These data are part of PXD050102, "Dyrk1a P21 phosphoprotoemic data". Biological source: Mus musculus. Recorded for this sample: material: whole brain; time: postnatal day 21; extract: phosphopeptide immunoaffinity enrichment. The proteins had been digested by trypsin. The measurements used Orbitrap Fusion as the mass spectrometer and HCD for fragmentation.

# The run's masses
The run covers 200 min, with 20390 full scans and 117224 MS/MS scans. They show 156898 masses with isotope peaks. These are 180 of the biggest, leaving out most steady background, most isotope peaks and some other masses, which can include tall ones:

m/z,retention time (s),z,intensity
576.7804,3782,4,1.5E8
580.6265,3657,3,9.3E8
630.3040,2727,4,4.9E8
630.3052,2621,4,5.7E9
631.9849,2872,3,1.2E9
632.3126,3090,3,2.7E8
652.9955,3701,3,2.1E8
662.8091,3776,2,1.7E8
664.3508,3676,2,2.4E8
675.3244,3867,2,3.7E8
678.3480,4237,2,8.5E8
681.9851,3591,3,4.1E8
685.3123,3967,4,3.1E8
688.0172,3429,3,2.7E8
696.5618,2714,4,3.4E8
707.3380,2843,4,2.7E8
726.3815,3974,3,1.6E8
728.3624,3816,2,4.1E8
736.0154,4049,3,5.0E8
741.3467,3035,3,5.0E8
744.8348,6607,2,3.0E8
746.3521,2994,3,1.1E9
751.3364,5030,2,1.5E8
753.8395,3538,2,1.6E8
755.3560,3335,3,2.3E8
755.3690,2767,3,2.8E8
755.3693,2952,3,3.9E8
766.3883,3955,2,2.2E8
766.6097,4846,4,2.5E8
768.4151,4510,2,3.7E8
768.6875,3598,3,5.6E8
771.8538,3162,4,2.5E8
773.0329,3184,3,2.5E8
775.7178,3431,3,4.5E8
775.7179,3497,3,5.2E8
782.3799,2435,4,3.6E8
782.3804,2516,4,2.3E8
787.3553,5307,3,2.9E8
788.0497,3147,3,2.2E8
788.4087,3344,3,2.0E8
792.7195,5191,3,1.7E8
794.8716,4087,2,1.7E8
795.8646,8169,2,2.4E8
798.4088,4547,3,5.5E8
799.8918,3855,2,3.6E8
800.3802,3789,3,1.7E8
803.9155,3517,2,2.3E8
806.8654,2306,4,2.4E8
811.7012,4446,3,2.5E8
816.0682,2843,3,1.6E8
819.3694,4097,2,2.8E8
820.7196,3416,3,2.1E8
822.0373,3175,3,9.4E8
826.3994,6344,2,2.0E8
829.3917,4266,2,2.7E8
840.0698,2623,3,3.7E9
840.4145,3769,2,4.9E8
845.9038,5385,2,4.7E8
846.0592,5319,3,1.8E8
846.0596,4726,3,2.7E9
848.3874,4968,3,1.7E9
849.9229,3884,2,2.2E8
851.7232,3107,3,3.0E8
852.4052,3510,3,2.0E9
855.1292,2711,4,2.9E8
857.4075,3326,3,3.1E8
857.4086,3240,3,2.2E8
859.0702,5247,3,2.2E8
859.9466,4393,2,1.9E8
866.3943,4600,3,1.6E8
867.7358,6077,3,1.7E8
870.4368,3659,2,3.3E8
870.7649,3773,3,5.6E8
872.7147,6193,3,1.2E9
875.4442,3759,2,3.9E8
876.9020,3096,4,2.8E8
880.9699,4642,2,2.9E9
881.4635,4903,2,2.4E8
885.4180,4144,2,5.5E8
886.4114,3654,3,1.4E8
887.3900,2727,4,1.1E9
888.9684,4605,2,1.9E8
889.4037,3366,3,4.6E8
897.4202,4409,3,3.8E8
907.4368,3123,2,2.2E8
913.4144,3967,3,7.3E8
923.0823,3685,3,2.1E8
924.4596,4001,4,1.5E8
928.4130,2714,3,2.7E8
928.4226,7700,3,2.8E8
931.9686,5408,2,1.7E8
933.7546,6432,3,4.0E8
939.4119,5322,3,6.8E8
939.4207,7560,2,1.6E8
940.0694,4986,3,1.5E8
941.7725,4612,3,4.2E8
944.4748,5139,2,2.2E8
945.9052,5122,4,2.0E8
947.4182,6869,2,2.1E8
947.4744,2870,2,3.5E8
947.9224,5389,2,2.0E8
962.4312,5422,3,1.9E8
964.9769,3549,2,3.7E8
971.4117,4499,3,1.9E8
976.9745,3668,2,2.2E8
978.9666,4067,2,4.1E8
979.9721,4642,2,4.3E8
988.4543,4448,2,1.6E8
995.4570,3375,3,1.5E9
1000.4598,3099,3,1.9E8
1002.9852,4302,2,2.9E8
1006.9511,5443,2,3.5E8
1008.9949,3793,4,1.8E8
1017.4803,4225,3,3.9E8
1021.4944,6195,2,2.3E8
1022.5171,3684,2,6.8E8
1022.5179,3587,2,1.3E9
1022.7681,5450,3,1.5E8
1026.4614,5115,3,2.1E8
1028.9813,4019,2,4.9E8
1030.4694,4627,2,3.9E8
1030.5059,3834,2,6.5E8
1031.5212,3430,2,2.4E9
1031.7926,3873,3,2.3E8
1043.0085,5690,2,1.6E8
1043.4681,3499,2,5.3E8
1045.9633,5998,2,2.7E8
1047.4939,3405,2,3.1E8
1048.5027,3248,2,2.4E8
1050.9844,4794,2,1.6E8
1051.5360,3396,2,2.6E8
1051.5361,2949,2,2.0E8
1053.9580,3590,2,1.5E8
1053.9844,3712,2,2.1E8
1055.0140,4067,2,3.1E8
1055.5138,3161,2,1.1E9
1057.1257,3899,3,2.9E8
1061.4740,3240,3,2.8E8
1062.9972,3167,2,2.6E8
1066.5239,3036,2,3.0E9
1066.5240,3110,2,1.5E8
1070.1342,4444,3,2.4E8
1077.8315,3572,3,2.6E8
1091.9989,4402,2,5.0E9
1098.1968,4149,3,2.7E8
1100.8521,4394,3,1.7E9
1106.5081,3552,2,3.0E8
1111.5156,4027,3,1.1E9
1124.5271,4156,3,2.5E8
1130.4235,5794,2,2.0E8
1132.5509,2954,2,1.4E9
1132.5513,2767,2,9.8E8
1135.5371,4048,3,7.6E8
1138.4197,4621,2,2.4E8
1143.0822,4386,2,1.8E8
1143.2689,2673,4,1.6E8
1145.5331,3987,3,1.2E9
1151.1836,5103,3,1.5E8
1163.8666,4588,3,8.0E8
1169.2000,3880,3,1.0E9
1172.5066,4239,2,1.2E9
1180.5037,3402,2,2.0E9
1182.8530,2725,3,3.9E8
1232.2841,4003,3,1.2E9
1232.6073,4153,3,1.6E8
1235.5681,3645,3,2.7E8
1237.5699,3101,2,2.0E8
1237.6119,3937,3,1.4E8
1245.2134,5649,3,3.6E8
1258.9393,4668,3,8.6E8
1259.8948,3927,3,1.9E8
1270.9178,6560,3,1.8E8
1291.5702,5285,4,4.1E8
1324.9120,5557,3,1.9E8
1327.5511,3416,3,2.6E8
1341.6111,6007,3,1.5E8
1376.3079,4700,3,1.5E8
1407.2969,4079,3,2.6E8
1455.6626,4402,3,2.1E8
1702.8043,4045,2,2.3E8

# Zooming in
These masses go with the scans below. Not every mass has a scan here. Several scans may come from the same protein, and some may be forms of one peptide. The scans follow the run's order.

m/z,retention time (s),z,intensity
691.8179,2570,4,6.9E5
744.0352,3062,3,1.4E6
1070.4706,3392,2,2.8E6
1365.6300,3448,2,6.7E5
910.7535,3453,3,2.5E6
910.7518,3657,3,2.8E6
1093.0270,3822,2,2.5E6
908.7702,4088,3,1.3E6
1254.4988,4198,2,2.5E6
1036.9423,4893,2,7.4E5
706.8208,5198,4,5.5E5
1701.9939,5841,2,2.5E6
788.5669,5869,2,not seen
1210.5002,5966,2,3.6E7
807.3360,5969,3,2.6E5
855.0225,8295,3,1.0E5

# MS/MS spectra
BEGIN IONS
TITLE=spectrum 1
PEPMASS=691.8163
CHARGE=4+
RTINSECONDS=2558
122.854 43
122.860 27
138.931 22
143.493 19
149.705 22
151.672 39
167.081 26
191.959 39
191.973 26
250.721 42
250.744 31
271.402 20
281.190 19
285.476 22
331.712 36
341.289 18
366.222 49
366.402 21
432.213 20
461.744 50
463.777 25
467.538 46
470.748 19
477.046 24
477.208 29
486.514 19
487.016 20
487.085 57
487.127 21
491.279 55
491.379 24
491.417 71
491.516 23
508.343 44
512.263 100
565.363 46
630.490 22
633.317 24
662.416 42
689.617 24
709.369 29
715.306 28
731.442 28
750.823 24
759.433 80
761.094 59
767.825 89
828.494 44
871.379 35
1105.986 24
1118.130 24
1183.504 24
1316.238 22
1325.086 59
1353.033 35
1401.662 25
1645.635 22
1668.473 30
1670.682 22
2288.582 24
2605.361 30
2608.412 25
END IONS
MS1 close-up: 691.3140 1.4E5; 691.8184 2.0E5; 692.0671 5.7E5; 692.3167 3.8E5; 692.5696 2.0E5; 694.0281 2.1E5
Best match: none found

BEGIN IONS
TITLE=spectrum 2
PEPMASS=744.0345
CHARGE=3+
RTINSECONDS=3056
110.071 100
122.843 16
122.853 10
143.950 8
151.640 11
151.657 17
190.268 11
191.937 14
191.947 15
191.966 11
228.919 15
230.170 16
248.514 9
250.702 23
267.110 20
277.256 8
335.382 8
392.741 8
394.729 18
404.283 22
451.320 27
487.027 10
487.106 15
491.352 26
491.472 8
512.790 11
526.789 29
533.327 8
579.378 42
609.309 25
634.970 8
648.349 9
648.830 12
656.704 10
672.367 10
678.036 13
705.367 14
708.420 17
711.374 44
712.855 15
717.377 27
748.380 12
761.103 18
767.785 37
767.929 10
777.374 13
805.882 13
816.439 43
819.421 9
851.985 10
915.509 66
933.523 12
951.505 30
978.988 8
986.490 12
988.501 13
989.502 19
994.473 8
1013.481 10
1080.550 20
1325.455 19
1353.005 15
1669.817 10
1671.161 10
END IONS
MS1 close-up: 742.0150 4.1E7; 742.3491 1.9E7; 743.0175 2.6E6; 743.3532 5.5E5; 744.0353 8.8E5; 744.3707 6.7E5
Best match: [TMTpro]-VEDS[Phospho]VVHENEEGAK[TMTpro] (high)
Protein: Probable G-protein coupled receptor 101 (Gpr101, Q80T62)
Peak identities: imm. H at 110.071 | HE internal at 267.110 | b1 at 404.283 | y1 at 451.320 | b7-H3PO4²⁺ at 526.789 | b2 at 533.327 | y3 at 579.378 | y8²⁺ at 609.309 | b3 at 648.349 | y4 at 708.420 | prec-H3PO4³⁺ at 711.374 | b10-H3PO4²⁺ at 712.855 | b4-H3PO4 at 717.377 | b11-H3PO4²⁺ at 777.374 | b12-H3PO4²⁺ at 805.882 | b5-H3PO4 at 816.439 | b6-H3PO4 at 915.509 | y6 at 951.505 | b6 at 1013.481 | y7 at 1080.550

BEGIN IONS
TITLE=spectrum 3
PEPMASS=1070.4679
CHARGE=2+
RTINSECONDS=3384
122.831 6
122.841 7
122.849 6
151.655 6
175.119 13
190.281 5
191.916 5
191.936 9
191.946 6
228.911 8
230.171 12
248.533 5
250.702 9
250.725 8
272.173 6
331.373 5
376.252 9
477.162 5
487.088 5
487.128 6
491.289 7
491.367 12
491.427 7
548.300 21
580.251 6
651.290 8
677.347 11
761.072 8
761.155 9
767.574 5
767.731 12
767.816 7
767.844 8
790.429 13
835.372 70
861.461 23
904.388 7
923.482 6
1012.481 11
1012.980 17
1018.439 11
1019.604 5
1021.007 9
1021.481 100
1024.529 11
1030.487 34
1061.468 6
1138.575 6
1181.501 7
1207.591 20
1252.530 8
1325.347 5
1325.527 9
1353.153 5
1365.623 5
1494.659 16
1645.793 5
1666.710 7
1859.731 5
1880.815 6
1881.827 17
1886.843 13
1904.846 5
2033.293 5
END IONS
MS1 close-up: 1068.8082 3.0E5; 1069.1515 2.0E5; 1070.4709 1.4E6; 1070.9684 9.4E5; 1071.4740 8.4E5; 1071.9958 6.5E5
Best match: [TMTpro]-AGDELAYNS[Phospho]PSAC[Carbamidomethyl]ASSR (high)
Protein: CDK2-associated and cullin domain-containing protein 1 (Cacul1, Q8R0X2)
Peak identities: y1 at 175.119 | b1 at 376.252 | b3 at 548.300 | y5 at 580.251 | y6 at 651.290 | b4 at 677.347 | b5 at 790.429 | y8 at 835.372 | b6 at 861.461 | y9-H3PO4 at 904.388 | y10-H3PO4 at 1018.439 | prec-H3PO4²⁺ at 1021.481 | b7 at 1024.529 | prec-H2O²⁺ at 1061.468 | b8 at 1138.575 | y11-H3PO4 at 1181.501 | b9-H3PO4 at 1207.591 | y12-H3PO4 at 1252.530 | y13-H3PO4 at 1365.623 | y14-H3PO4 at 1494.659 | y16-H3PO4 at 1666.710

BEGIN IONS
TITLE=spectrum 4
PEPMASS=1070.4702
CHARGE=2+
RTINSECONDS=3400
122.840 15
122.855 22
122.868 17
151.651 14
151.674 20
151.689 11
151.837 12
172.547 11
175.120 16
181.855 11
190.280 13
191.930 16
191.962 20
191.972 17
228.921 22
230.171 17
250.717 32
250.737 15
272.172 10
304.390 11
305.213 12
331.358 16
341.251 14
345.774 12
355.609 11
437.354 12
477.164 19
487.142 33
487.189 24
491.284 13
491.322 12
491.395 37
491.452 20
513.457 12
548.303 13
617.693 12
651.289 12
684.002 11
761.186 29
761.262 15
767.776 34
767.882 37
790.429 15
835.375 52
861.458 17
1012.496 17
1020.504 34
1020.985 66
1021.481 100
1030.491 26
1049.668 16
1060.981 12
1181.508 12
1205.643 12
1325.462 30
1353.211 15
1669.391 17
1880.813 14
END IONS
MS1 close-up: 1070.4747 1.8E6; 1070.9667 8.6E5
Same precursor as scan 3 and at about the same time. The peaks in common include scan 3's b3, b5, b6, y1, y6 and y8.
Best match: [TMTpro]-AGDELAYNS[Phospho]PSAC[Carbamidomethyl]ASSR (fairly high)
Protein: CDK2-associated and cullin domain-containing protein 1 (Cacul1, Q8R0X2)
Peak identities: y1 at 175.120 | cleaved tag at 305.213 | b3 at 548.303 | y6 at 651.289 | b5 at 790.429 | y8 at 835.375 | b6 at 861.458 | prec-H3PO4²⁺ at 1021.481 | y11-H3PO4 at 1181.508

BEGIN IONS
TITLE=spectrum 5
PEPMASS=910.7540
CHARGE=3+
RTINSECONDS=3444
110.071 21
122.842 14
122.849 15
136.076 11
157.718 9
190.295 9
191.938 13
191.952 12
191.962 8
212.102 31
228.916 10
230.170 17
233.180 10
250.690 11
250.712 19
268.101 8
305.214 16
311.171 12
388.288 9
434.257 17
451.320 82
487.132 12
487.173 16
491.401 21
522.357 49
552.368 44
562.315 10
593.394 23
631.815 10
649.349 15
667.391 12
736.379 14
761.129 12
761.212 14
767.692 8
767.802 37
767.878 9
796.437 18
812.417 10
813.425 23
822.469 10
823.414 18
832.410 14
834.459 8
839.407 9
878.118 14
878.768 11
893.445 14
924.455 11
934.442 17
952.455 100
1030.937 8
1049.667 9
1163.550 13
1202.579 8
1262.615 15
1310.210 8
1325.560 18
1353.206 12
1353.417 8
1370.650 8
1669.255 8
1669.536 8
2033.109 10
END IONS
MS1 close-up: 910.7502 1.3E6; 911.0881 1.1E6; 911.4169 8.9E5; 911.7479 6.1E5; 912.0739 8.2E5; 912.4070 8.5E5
Best match: [TMTpro]-EGASSSEPNVSDYNS[Phospho]DNAAK[TMTpro] (fairly high); alternatively [TMTpro]-EGASSSEPNVS[Phospho]DYNSDNAAK[TMTpro] (very low)
Protein: Diacylglycerol kinase gamma (Dgkg, Q91WG7)
Peak identities, taking the likeliest candidate: imm. Y at 136.076 | cleaved tag at 305.214 | PNV internal at 311.171 | b1 at 434.257 | y1 at 451.320 | y2 at 522.357 | b3 at 562.315 | y3 at 593.394 | b4 at 649.349 | b5 at 736.379 | y5 at 822.469 | b6 at 823.414 | a7 at 924.455 | b7-H2O at 934.442 | b7 at 952.455 | b9 at 1163.550 | b10 at 1262.615 | y10-H3PO4 at 1370.650

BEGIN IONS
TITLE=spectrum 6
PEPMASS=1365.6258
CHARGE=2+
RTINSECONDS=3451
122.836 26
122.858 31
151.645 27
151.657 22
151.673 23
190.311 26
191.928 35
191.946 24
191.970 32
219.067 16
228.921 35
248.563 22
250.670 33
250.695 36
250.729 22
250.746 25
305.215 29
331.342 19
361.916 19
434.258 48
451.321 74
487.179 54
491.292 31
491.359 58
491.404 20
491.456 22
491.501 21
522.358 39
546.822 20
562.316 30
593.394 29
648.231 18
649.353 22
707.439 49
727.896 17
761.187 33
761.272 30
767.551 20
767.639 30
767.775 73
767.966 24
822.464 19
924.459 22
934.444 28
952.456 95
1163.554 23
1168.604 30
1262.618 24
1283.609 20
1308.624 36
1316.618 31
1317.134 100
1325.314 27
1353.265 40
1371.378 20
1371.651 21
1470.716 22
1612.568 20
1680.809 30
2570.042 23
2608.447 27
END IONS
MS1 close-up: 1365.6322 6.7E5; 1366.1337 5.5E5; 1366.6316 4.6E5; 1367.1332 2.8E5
The same neutral mass as scan 5, at another charge and at about the same time. The peaks in common include scan 5's b4, b7, b9, b10, y1, y2, y3 and y5.
Best match: [TMTpro]-EGASSSEPNVSDYNS[Phospho]DNAAK[TMTpro] (high)
Protein: Diacylglycerol kinase gamma (Dgkg, Q91WG7)
Peak identities: cleaved tag at 305.215 | b1 at 434.258 | y1 at 451.321 | y2 at 522.358 | b3 at 562.316 | y3 at 593.394 | b4 at 649.353 | y4 at 707.439 | y5 at 822.464 | a7 at 924.459 | b7-H2O at 934.444 | b7 at 952.456 | b9 at 1163.554 | y8-H3PO4 at 1168.604 | b10 at 1262.618 | y13-H3PO4 at 1680.809

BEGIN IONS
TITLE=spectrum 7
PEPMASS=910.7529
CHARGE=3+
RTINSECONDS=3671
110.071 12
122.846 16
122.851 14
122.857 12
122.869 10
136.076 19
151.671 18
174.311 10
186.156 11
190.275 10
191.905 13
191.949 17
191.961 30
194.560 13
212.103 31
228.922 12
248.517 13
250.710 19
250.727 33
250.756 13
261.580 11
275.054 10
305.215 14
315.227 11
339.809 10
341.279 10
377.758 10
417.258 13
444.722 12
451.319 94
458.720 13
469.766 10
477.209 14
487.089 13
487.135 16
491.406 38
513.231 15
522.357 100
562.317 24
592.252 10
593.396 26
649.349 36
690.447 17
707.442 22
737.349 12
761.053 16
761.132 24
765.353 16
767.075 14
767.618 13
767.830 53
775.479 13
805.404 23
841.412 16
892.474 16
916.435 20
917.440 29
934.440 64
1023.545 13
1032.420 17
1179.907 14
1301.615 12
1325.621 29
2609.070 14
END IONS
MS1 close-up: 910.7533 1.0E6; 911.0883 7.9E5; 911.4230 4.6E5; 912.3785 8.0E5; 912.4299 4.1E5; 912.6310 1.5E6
The same neutral mass as scan 6, in a different charge state, but 4 min later. A modification may sit on another residue here, which would move the fragments between the two sites. Shared peaks include that scan's b3, b4, y1, y2, y3 and y4.
Best match: [TMTpro]-EGASS[Phospho]SEPNVSDYNSDNAAK[TMTpro] (medium); alternatively [TMTpro]-EGASSS[Phospho]EPNVSDYNSDNAAK[TMTpro] (very low)
Protein: Diacylglycerol kinase gamma (Dgkg, Q91WG7)
Peak identities, taking the likeliest candidate: imm. Y at 136.076 | cleaved tag at 305.215 | y1 at 451.319 | PNVSD internal at 513.231 | y2 at 522.357 | b3 at 562.317 | y3 at 593.396 | b4 at 649.349 | y4 at 707.442 | b6-H3PO4 at 805.404 | y13-NH3²⁺ at 841.412 | y6-NH3 at 892.474 | b7-H3PO4 at 934.440 | y7 at 1023.545 | b7 at 1032.420 | y9 at 1301.615

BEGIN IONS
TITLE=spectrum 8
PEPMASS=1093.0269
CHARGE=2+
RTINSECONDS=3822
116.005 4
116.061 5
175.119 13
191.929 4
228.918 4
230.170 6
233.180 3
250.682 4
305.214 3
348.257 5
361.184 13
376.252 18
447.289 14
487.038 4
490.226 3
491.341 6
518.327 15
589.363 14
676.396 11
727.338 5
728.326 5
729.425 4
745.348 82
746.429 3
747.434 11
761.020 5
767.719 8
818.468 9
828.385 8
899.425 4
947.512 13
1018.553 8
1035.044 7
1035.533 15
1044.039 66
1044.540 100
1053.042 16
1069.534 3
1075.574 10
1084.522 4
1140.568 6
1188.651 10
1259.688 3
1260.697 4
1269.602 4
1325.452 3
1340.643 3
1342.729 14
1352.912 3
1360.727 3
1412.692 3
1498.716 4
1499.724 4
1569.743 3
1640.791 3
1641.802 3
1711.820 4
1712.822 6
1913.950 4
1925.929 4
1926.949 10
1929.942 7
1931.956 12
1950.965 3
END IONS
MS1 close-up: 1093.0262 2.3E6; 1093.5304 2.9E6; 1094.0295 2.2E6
Best match: [TMTpro]-AAAASAAEAGIAT[Phospho]PGTEGER (high)
Protein: Isoform Rpn10B of 26S proteasome non-ATPase regulatory subunit 4 (Psmd4, O35226-2) (or a close relative)
Peak identities: y1 at 175.119 | cleaved tag at 305.214 | a1 at 348.257 | y3 at 361.184 | b1 at 376.252 | b2 at 447.289 | y4 at 490.226 | b3 at 518.327 | b4 at 589.363 | b5 at 676.396 | y7-H2O at 727.338 | y7-NH3 at 728.326 | b6-H2O at 729.425 | y7 at 745.348 | b6 at 747.434 | b7 at 818.468 | y8-H3PO4 at 828.385 | y9-H3PO4 at 899.425 | b8 at 947.512 | b9 at 1018.553 | prec-H3PO4²⁺ at 1044.039 | prec-H3PO4²⁺ iso1 at 1044.540 | y11-H3PO4 at 1069.534 | b10 at 1075.574 | prec-NH3²⁺ at 1084.522 | y12-H3PO4 at 1140.568 | b11 at 1188.651 | b12 at 1259.688 | b12 iso1 at 1260.697 | y13-H3PO4 at 1269.602 | y14-H3PO4 at 1340.643 | b13-H3PO4 at 1342.729 | y16-H3PO4 at 1498.716 | y16-H3PO4 iso1 at 1499.724 | y17-H3PO4 at 1569.743 | y18-H3PO4 at 1640.791 | y18-H3PO4 iso1 at 1641.802 | y19-H3PO4 at 1711.820 | y19-H3PO4 iso1 at 1712.822

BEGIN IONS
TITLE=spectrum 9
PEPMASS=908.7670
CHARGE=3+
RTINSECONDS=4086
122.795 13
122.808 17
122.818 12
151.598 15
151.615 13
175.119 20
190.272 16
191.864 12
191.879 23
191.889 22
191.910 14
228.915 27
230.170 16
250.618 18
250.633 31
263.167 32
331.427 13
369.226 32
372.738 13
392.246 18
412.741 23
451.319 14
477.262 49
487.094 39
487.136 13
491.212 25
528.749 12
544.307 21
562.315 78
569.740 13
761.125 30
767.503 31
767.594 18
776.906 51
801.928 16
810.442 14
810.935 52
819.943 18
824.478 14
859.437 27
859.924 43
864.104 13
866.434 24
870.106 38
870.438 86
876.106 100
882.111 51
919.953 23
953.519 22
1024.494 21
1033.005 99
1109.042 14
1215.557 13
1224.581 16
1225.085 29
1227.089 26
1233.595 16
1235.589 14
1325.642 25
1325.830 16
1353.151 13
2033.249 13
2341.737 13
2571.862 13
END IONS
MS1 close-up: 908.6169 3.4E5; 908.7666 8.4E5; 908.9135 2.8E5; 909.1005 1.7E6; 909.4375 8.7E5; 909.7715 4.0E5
Best match: [TMTpro]-SST[Phospho]PEGNDVAGSLGDEGLERPPR (medium); alternatively [TMTpro]-SS[Phospho]TPEGNDVAGSLGDEGLERPPR (very low)
Protein: Genetic suppressor element 1, coiled-coil protein (Gse1, M0QWG1)
Peak identities, taking the likeliest candidate: y1 at 175.119 | y4²⁺ at 263.167 | y3 at 369.226 | b1 at 392.246 | y7²⁺ at 412.741 | y8²⁺ at 477.262 | b3-H3PO4 at 562.315 | y15²⁺ at 776.906 | y7 at 824.478 | prec-H3PO4³⁺ at 876.106 | y18²⁺ at 919.953 | y8 at 953.519 | y20-NH3²⁺ at 1024.494 | y20²⁺ at 1033.005

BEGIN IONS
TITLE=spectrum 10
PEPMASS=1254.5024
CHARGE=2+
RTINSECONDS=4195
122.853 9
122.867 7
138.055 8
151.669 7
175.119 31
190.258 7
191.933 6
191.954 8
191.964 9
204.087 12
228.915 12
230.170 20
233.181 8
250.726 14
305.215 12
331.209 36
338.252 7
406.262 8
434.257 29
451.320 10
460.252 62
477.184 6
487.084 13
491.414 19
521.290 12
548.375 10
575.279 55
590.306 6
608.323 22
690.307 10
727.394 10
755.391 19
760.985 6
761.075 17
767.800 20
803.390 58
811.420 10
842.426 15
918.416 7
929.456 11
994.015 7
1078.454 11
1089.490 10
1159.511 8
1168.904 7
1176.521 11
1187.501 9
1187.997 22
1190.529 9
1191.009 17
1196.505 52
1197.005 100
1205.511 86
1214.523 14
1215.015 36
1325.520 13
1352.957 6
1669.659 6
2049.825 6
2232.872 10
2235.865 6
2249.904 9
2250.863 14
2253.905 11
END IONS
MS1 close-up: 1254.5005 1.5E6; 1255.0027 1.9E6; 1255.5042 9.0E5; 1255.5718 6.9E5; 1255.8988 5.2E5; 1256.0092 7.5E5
Best match: [TMTpro]-ESSFSSC[Carbamidomethyl]SSS[Phospho]C[Carbamidomethyl]DLDDEGVR (low); alternatively [TMTpro]-ESSFSSC[Carbamidomethyl]SS[Phospho]SC[Carbamidomethyl]DLDDEGVR (low)
Protein: Leucine carboxyl methyltransferase 1 (Lcmt1, A2RTH5)
Peak identities, taking the likeliest candidate: y1 at 175.119 | cleaved tag at 305.215 | y3 at 331.209 | a1 at 406.262 | b1 at 434.257 | y4 at 460.252 | b2 at 521.290 | y5 at 575.279 | b3-H2O at 590.306 | b3 at 608.323 | y6 at 690.307 | a4 at 727.394 | b4 at 755.391 | y7 at 803.390 | b5 at 842.426 | y8 at 918.416 | b6 at 929.456 | y9 at 1078.454 | b7 at 1089.490 | b8 at 1176.521 | prec-H3PO4²⁺ at 1205.511

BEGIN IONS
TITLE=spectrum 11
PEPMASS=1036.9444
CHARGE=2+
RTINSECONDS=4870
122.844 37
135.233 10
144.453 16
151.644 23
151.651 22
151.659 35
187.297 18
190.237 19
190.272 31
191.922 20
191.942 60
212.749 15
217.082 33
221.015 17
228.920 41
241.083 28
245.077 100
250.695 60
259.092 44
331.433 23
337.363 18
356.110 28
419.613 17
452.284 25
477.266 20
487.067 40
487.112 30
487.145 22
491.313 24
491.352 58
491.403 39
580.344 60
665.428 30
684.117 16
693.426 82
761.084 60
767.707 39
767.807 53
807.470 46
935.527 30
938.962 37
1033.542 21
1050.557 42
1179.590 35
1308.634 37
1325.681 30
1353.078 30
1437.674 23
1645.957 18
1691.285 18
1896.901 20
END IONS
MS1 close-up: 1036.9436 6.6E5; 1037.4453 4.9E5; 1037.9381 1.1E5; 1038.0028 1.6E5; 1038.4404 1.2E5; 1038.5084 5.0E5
Best match: [TMTpro]-FQINQDEEEEEDED (high)
Protein: Large ribosomal subunit protein eL22 (Rpl22, P67984)
Peak identities: y2-H2O at 245.077 | b1 at 452.284 | b2 at 580.344 | a3 at 665.428 | b3 at 693.426 | b4 at 807.470 | b5 at 935.527 | b6-NH3 at 1033.542 | b6 at 1050.557 | b7 at 1179.590 | b8 at 1308.634 | b9 at 1437.674

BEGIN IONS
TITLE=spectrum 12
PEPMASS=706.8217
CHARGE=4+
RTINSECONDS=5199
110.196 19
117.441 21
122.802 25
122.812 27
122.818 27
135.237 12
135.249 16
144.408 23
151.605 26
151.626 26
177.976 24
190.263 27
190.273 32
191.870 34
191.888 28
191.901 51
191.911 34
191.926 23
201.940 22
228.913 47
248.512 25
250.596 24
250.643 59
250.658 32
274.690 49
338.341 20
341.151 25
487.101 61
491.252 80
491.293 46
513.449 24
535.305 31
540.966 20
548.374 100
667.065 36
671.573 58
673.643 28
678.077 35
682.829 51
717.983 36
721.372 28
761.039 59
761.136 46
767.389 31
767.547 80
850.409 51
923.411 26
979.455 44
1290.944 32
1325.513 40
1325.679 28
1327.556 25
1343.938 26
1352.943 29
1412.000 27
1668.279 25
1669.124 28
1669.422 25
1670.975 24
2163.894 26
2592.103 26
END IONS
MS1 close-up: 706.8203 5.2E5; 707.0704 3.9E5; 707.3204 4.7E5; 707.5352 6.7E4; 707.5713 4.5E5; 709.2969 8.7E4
Best match: not identified

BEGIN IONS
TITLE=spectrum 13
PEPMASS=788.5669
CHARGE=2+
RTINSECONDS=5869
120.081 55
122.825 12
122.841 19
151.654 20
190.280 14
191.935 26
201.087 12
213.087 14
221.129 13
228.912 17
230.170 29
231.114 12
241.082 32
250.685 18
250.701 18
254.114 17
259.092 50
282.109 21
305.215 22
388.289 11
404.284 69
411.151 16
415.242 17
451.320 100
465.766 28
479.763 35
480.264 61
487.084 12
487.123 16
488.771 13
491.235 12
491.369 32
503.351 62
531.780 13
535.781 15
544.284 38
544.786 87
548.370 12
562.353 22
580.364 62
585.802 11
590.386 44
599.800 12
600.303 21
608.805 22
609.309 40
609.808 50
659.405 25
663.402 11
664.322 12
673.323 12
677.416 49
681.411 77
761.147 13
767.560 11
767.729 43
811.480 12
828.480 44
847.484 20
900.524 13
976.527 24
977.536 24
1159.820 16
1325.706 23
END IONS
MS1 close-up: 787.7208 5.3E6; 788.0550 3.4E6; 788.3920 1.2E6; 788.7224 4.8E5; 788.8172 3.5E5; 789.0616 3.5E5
Best match: none found

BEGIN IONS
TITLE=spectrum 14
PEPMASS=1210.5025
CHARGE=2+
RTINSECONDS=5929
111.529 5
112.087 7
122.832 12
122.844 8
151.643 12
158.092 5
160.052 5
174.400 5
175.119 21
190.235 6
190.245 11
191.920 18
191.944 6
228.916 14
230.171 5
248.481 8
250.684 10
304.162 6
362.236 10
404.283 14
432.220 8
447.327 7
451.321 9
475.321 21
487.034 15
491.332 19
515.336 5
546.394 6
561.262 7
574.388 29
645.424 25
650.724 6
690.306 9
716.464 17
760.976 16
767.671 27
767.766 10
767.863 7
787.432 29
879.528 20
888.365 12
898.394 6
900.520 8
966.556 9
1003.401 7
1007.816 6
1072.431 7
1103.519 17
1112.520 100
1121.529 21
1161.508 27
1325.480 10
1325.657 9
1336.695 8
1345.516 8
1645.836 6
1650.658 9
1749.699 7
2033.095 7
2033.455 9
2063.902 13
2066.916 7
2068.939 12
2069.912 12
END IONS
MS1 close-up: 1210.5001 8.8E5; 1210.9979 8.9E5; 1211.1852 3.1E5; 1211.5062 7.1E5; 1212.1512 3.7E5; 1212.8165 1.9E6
Best match: [TMTpro]-GLVAAYSGES[Phospho]DS[Phospho]EEEQER (fairly high)
Protein: RNA-binding protein 10 (Rbm10, Q99KG3)
Peak identities: imm. R-NH3 at 112.087 | y1-NH3 at 158.092 | y1 at 175.119 | y2 at 304.162 | b1 at 362.236 | y3 at 432.220 | a2 at 447.327 | b2 at 475.321 | a3 at 546.394 | y4 at 561.262 | b3 at 574.388 | b4 at 645.424 | y5 at 690.306 | b5 at 716.464 | b6 at 879.528 | y7-H3PO4 at 888.365 | b7 at 966.556 | y8-H3PO4 at 1003.401 | prec-H3PO4²⁺ at 1161.508

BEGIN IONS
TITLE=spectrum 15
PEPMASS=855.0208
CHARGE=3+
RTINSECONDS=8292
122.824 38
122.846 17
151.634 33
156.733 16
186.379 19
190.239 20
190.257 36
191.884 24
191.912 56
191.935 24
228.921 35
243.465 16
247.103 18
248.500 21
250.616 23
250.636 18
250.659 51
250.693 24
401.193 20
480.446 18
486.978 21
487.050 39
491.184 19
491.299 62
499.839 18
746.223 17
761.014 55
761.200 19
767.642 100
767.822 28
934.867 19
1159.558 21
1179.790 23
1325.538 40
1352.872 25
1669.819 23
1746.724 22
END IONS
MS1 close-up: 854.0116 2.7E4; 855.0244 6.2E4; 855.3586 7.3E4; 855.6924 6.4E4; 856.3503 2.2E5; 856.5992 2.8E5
Best match: unassigned

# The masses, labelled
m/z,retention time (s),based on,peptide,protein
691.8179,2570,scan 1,not assigned,-
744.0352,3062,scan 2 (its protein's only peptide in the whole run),[TMTpro]-VEDS[Phospho]VVHENEEGAK[TMTpro],Gpr101 (rests on one peptide)
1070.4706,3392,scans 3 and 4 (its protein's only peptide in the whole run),[TMTpro]-AGDELAYNS[Phospho]PSAC[Carbamidomethyl]ASSR,Cacul1 (rests on one peptide)
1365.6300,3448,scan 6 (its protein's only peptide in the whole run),[TMTpro]-EGASSSEPNVSDYNS[Phospho]DNAAK[TMTpro],Dgkg (rests on one peptide)
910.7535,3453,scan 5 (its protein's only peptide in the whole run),[TMTpro]-EGASSSEPNVSDYNS[Phospho]DNAAK[TMTpro] (site uncertain),Dgkg (rests on one peptide)
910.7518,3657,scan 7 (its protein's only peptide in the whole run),[TMTpro]-EGASS[Phospho]SEPNVSDYNSDNAAK[TMTpro] (site uncertain),Dgkg (rests on one peptide)
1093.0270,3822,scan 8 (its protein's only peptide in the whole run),[TMTpro]-AAAASAAEAGIAT[Phospho]PGTEGER,Psmd4 (or a close relative) (rests on one peptide)
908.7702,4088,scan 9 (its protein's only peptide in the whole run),[TMTpro]-SST[Phospho]PEGNDVAGSLGDEGLERPPR (site uncertain),Gse1 (rests on one peptide)
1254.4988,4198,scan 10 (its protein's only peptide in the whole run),[TMTpro]-ESSFSSC[Carbamidomethyl]SSS[Phospho]C[Carbamidomethyl]DLDDEGVR (site uncertain),Lcmt1 (rests on one peptide)
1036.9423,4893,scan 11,[TMTpro]-FQINQDEEEEEDED,Rpl22
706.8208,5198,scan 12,not assigned,-
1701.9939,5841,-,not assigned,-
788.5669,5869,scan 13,not assigned,-
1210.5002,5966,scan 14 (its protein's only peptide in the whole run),[TMTpro]-GLVAAYSGES[Phospho]DS[Phospho]EEEQER,Rbm10 (rests on one peptide)
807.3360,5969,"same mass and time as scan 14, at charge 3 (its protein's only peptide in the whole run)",[TMTpro]-GLVAAYSGES[Phospho]DS[Phospho]EEEQER,Rbm10 (rests on one peptide)
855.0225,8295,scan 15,not assigned,-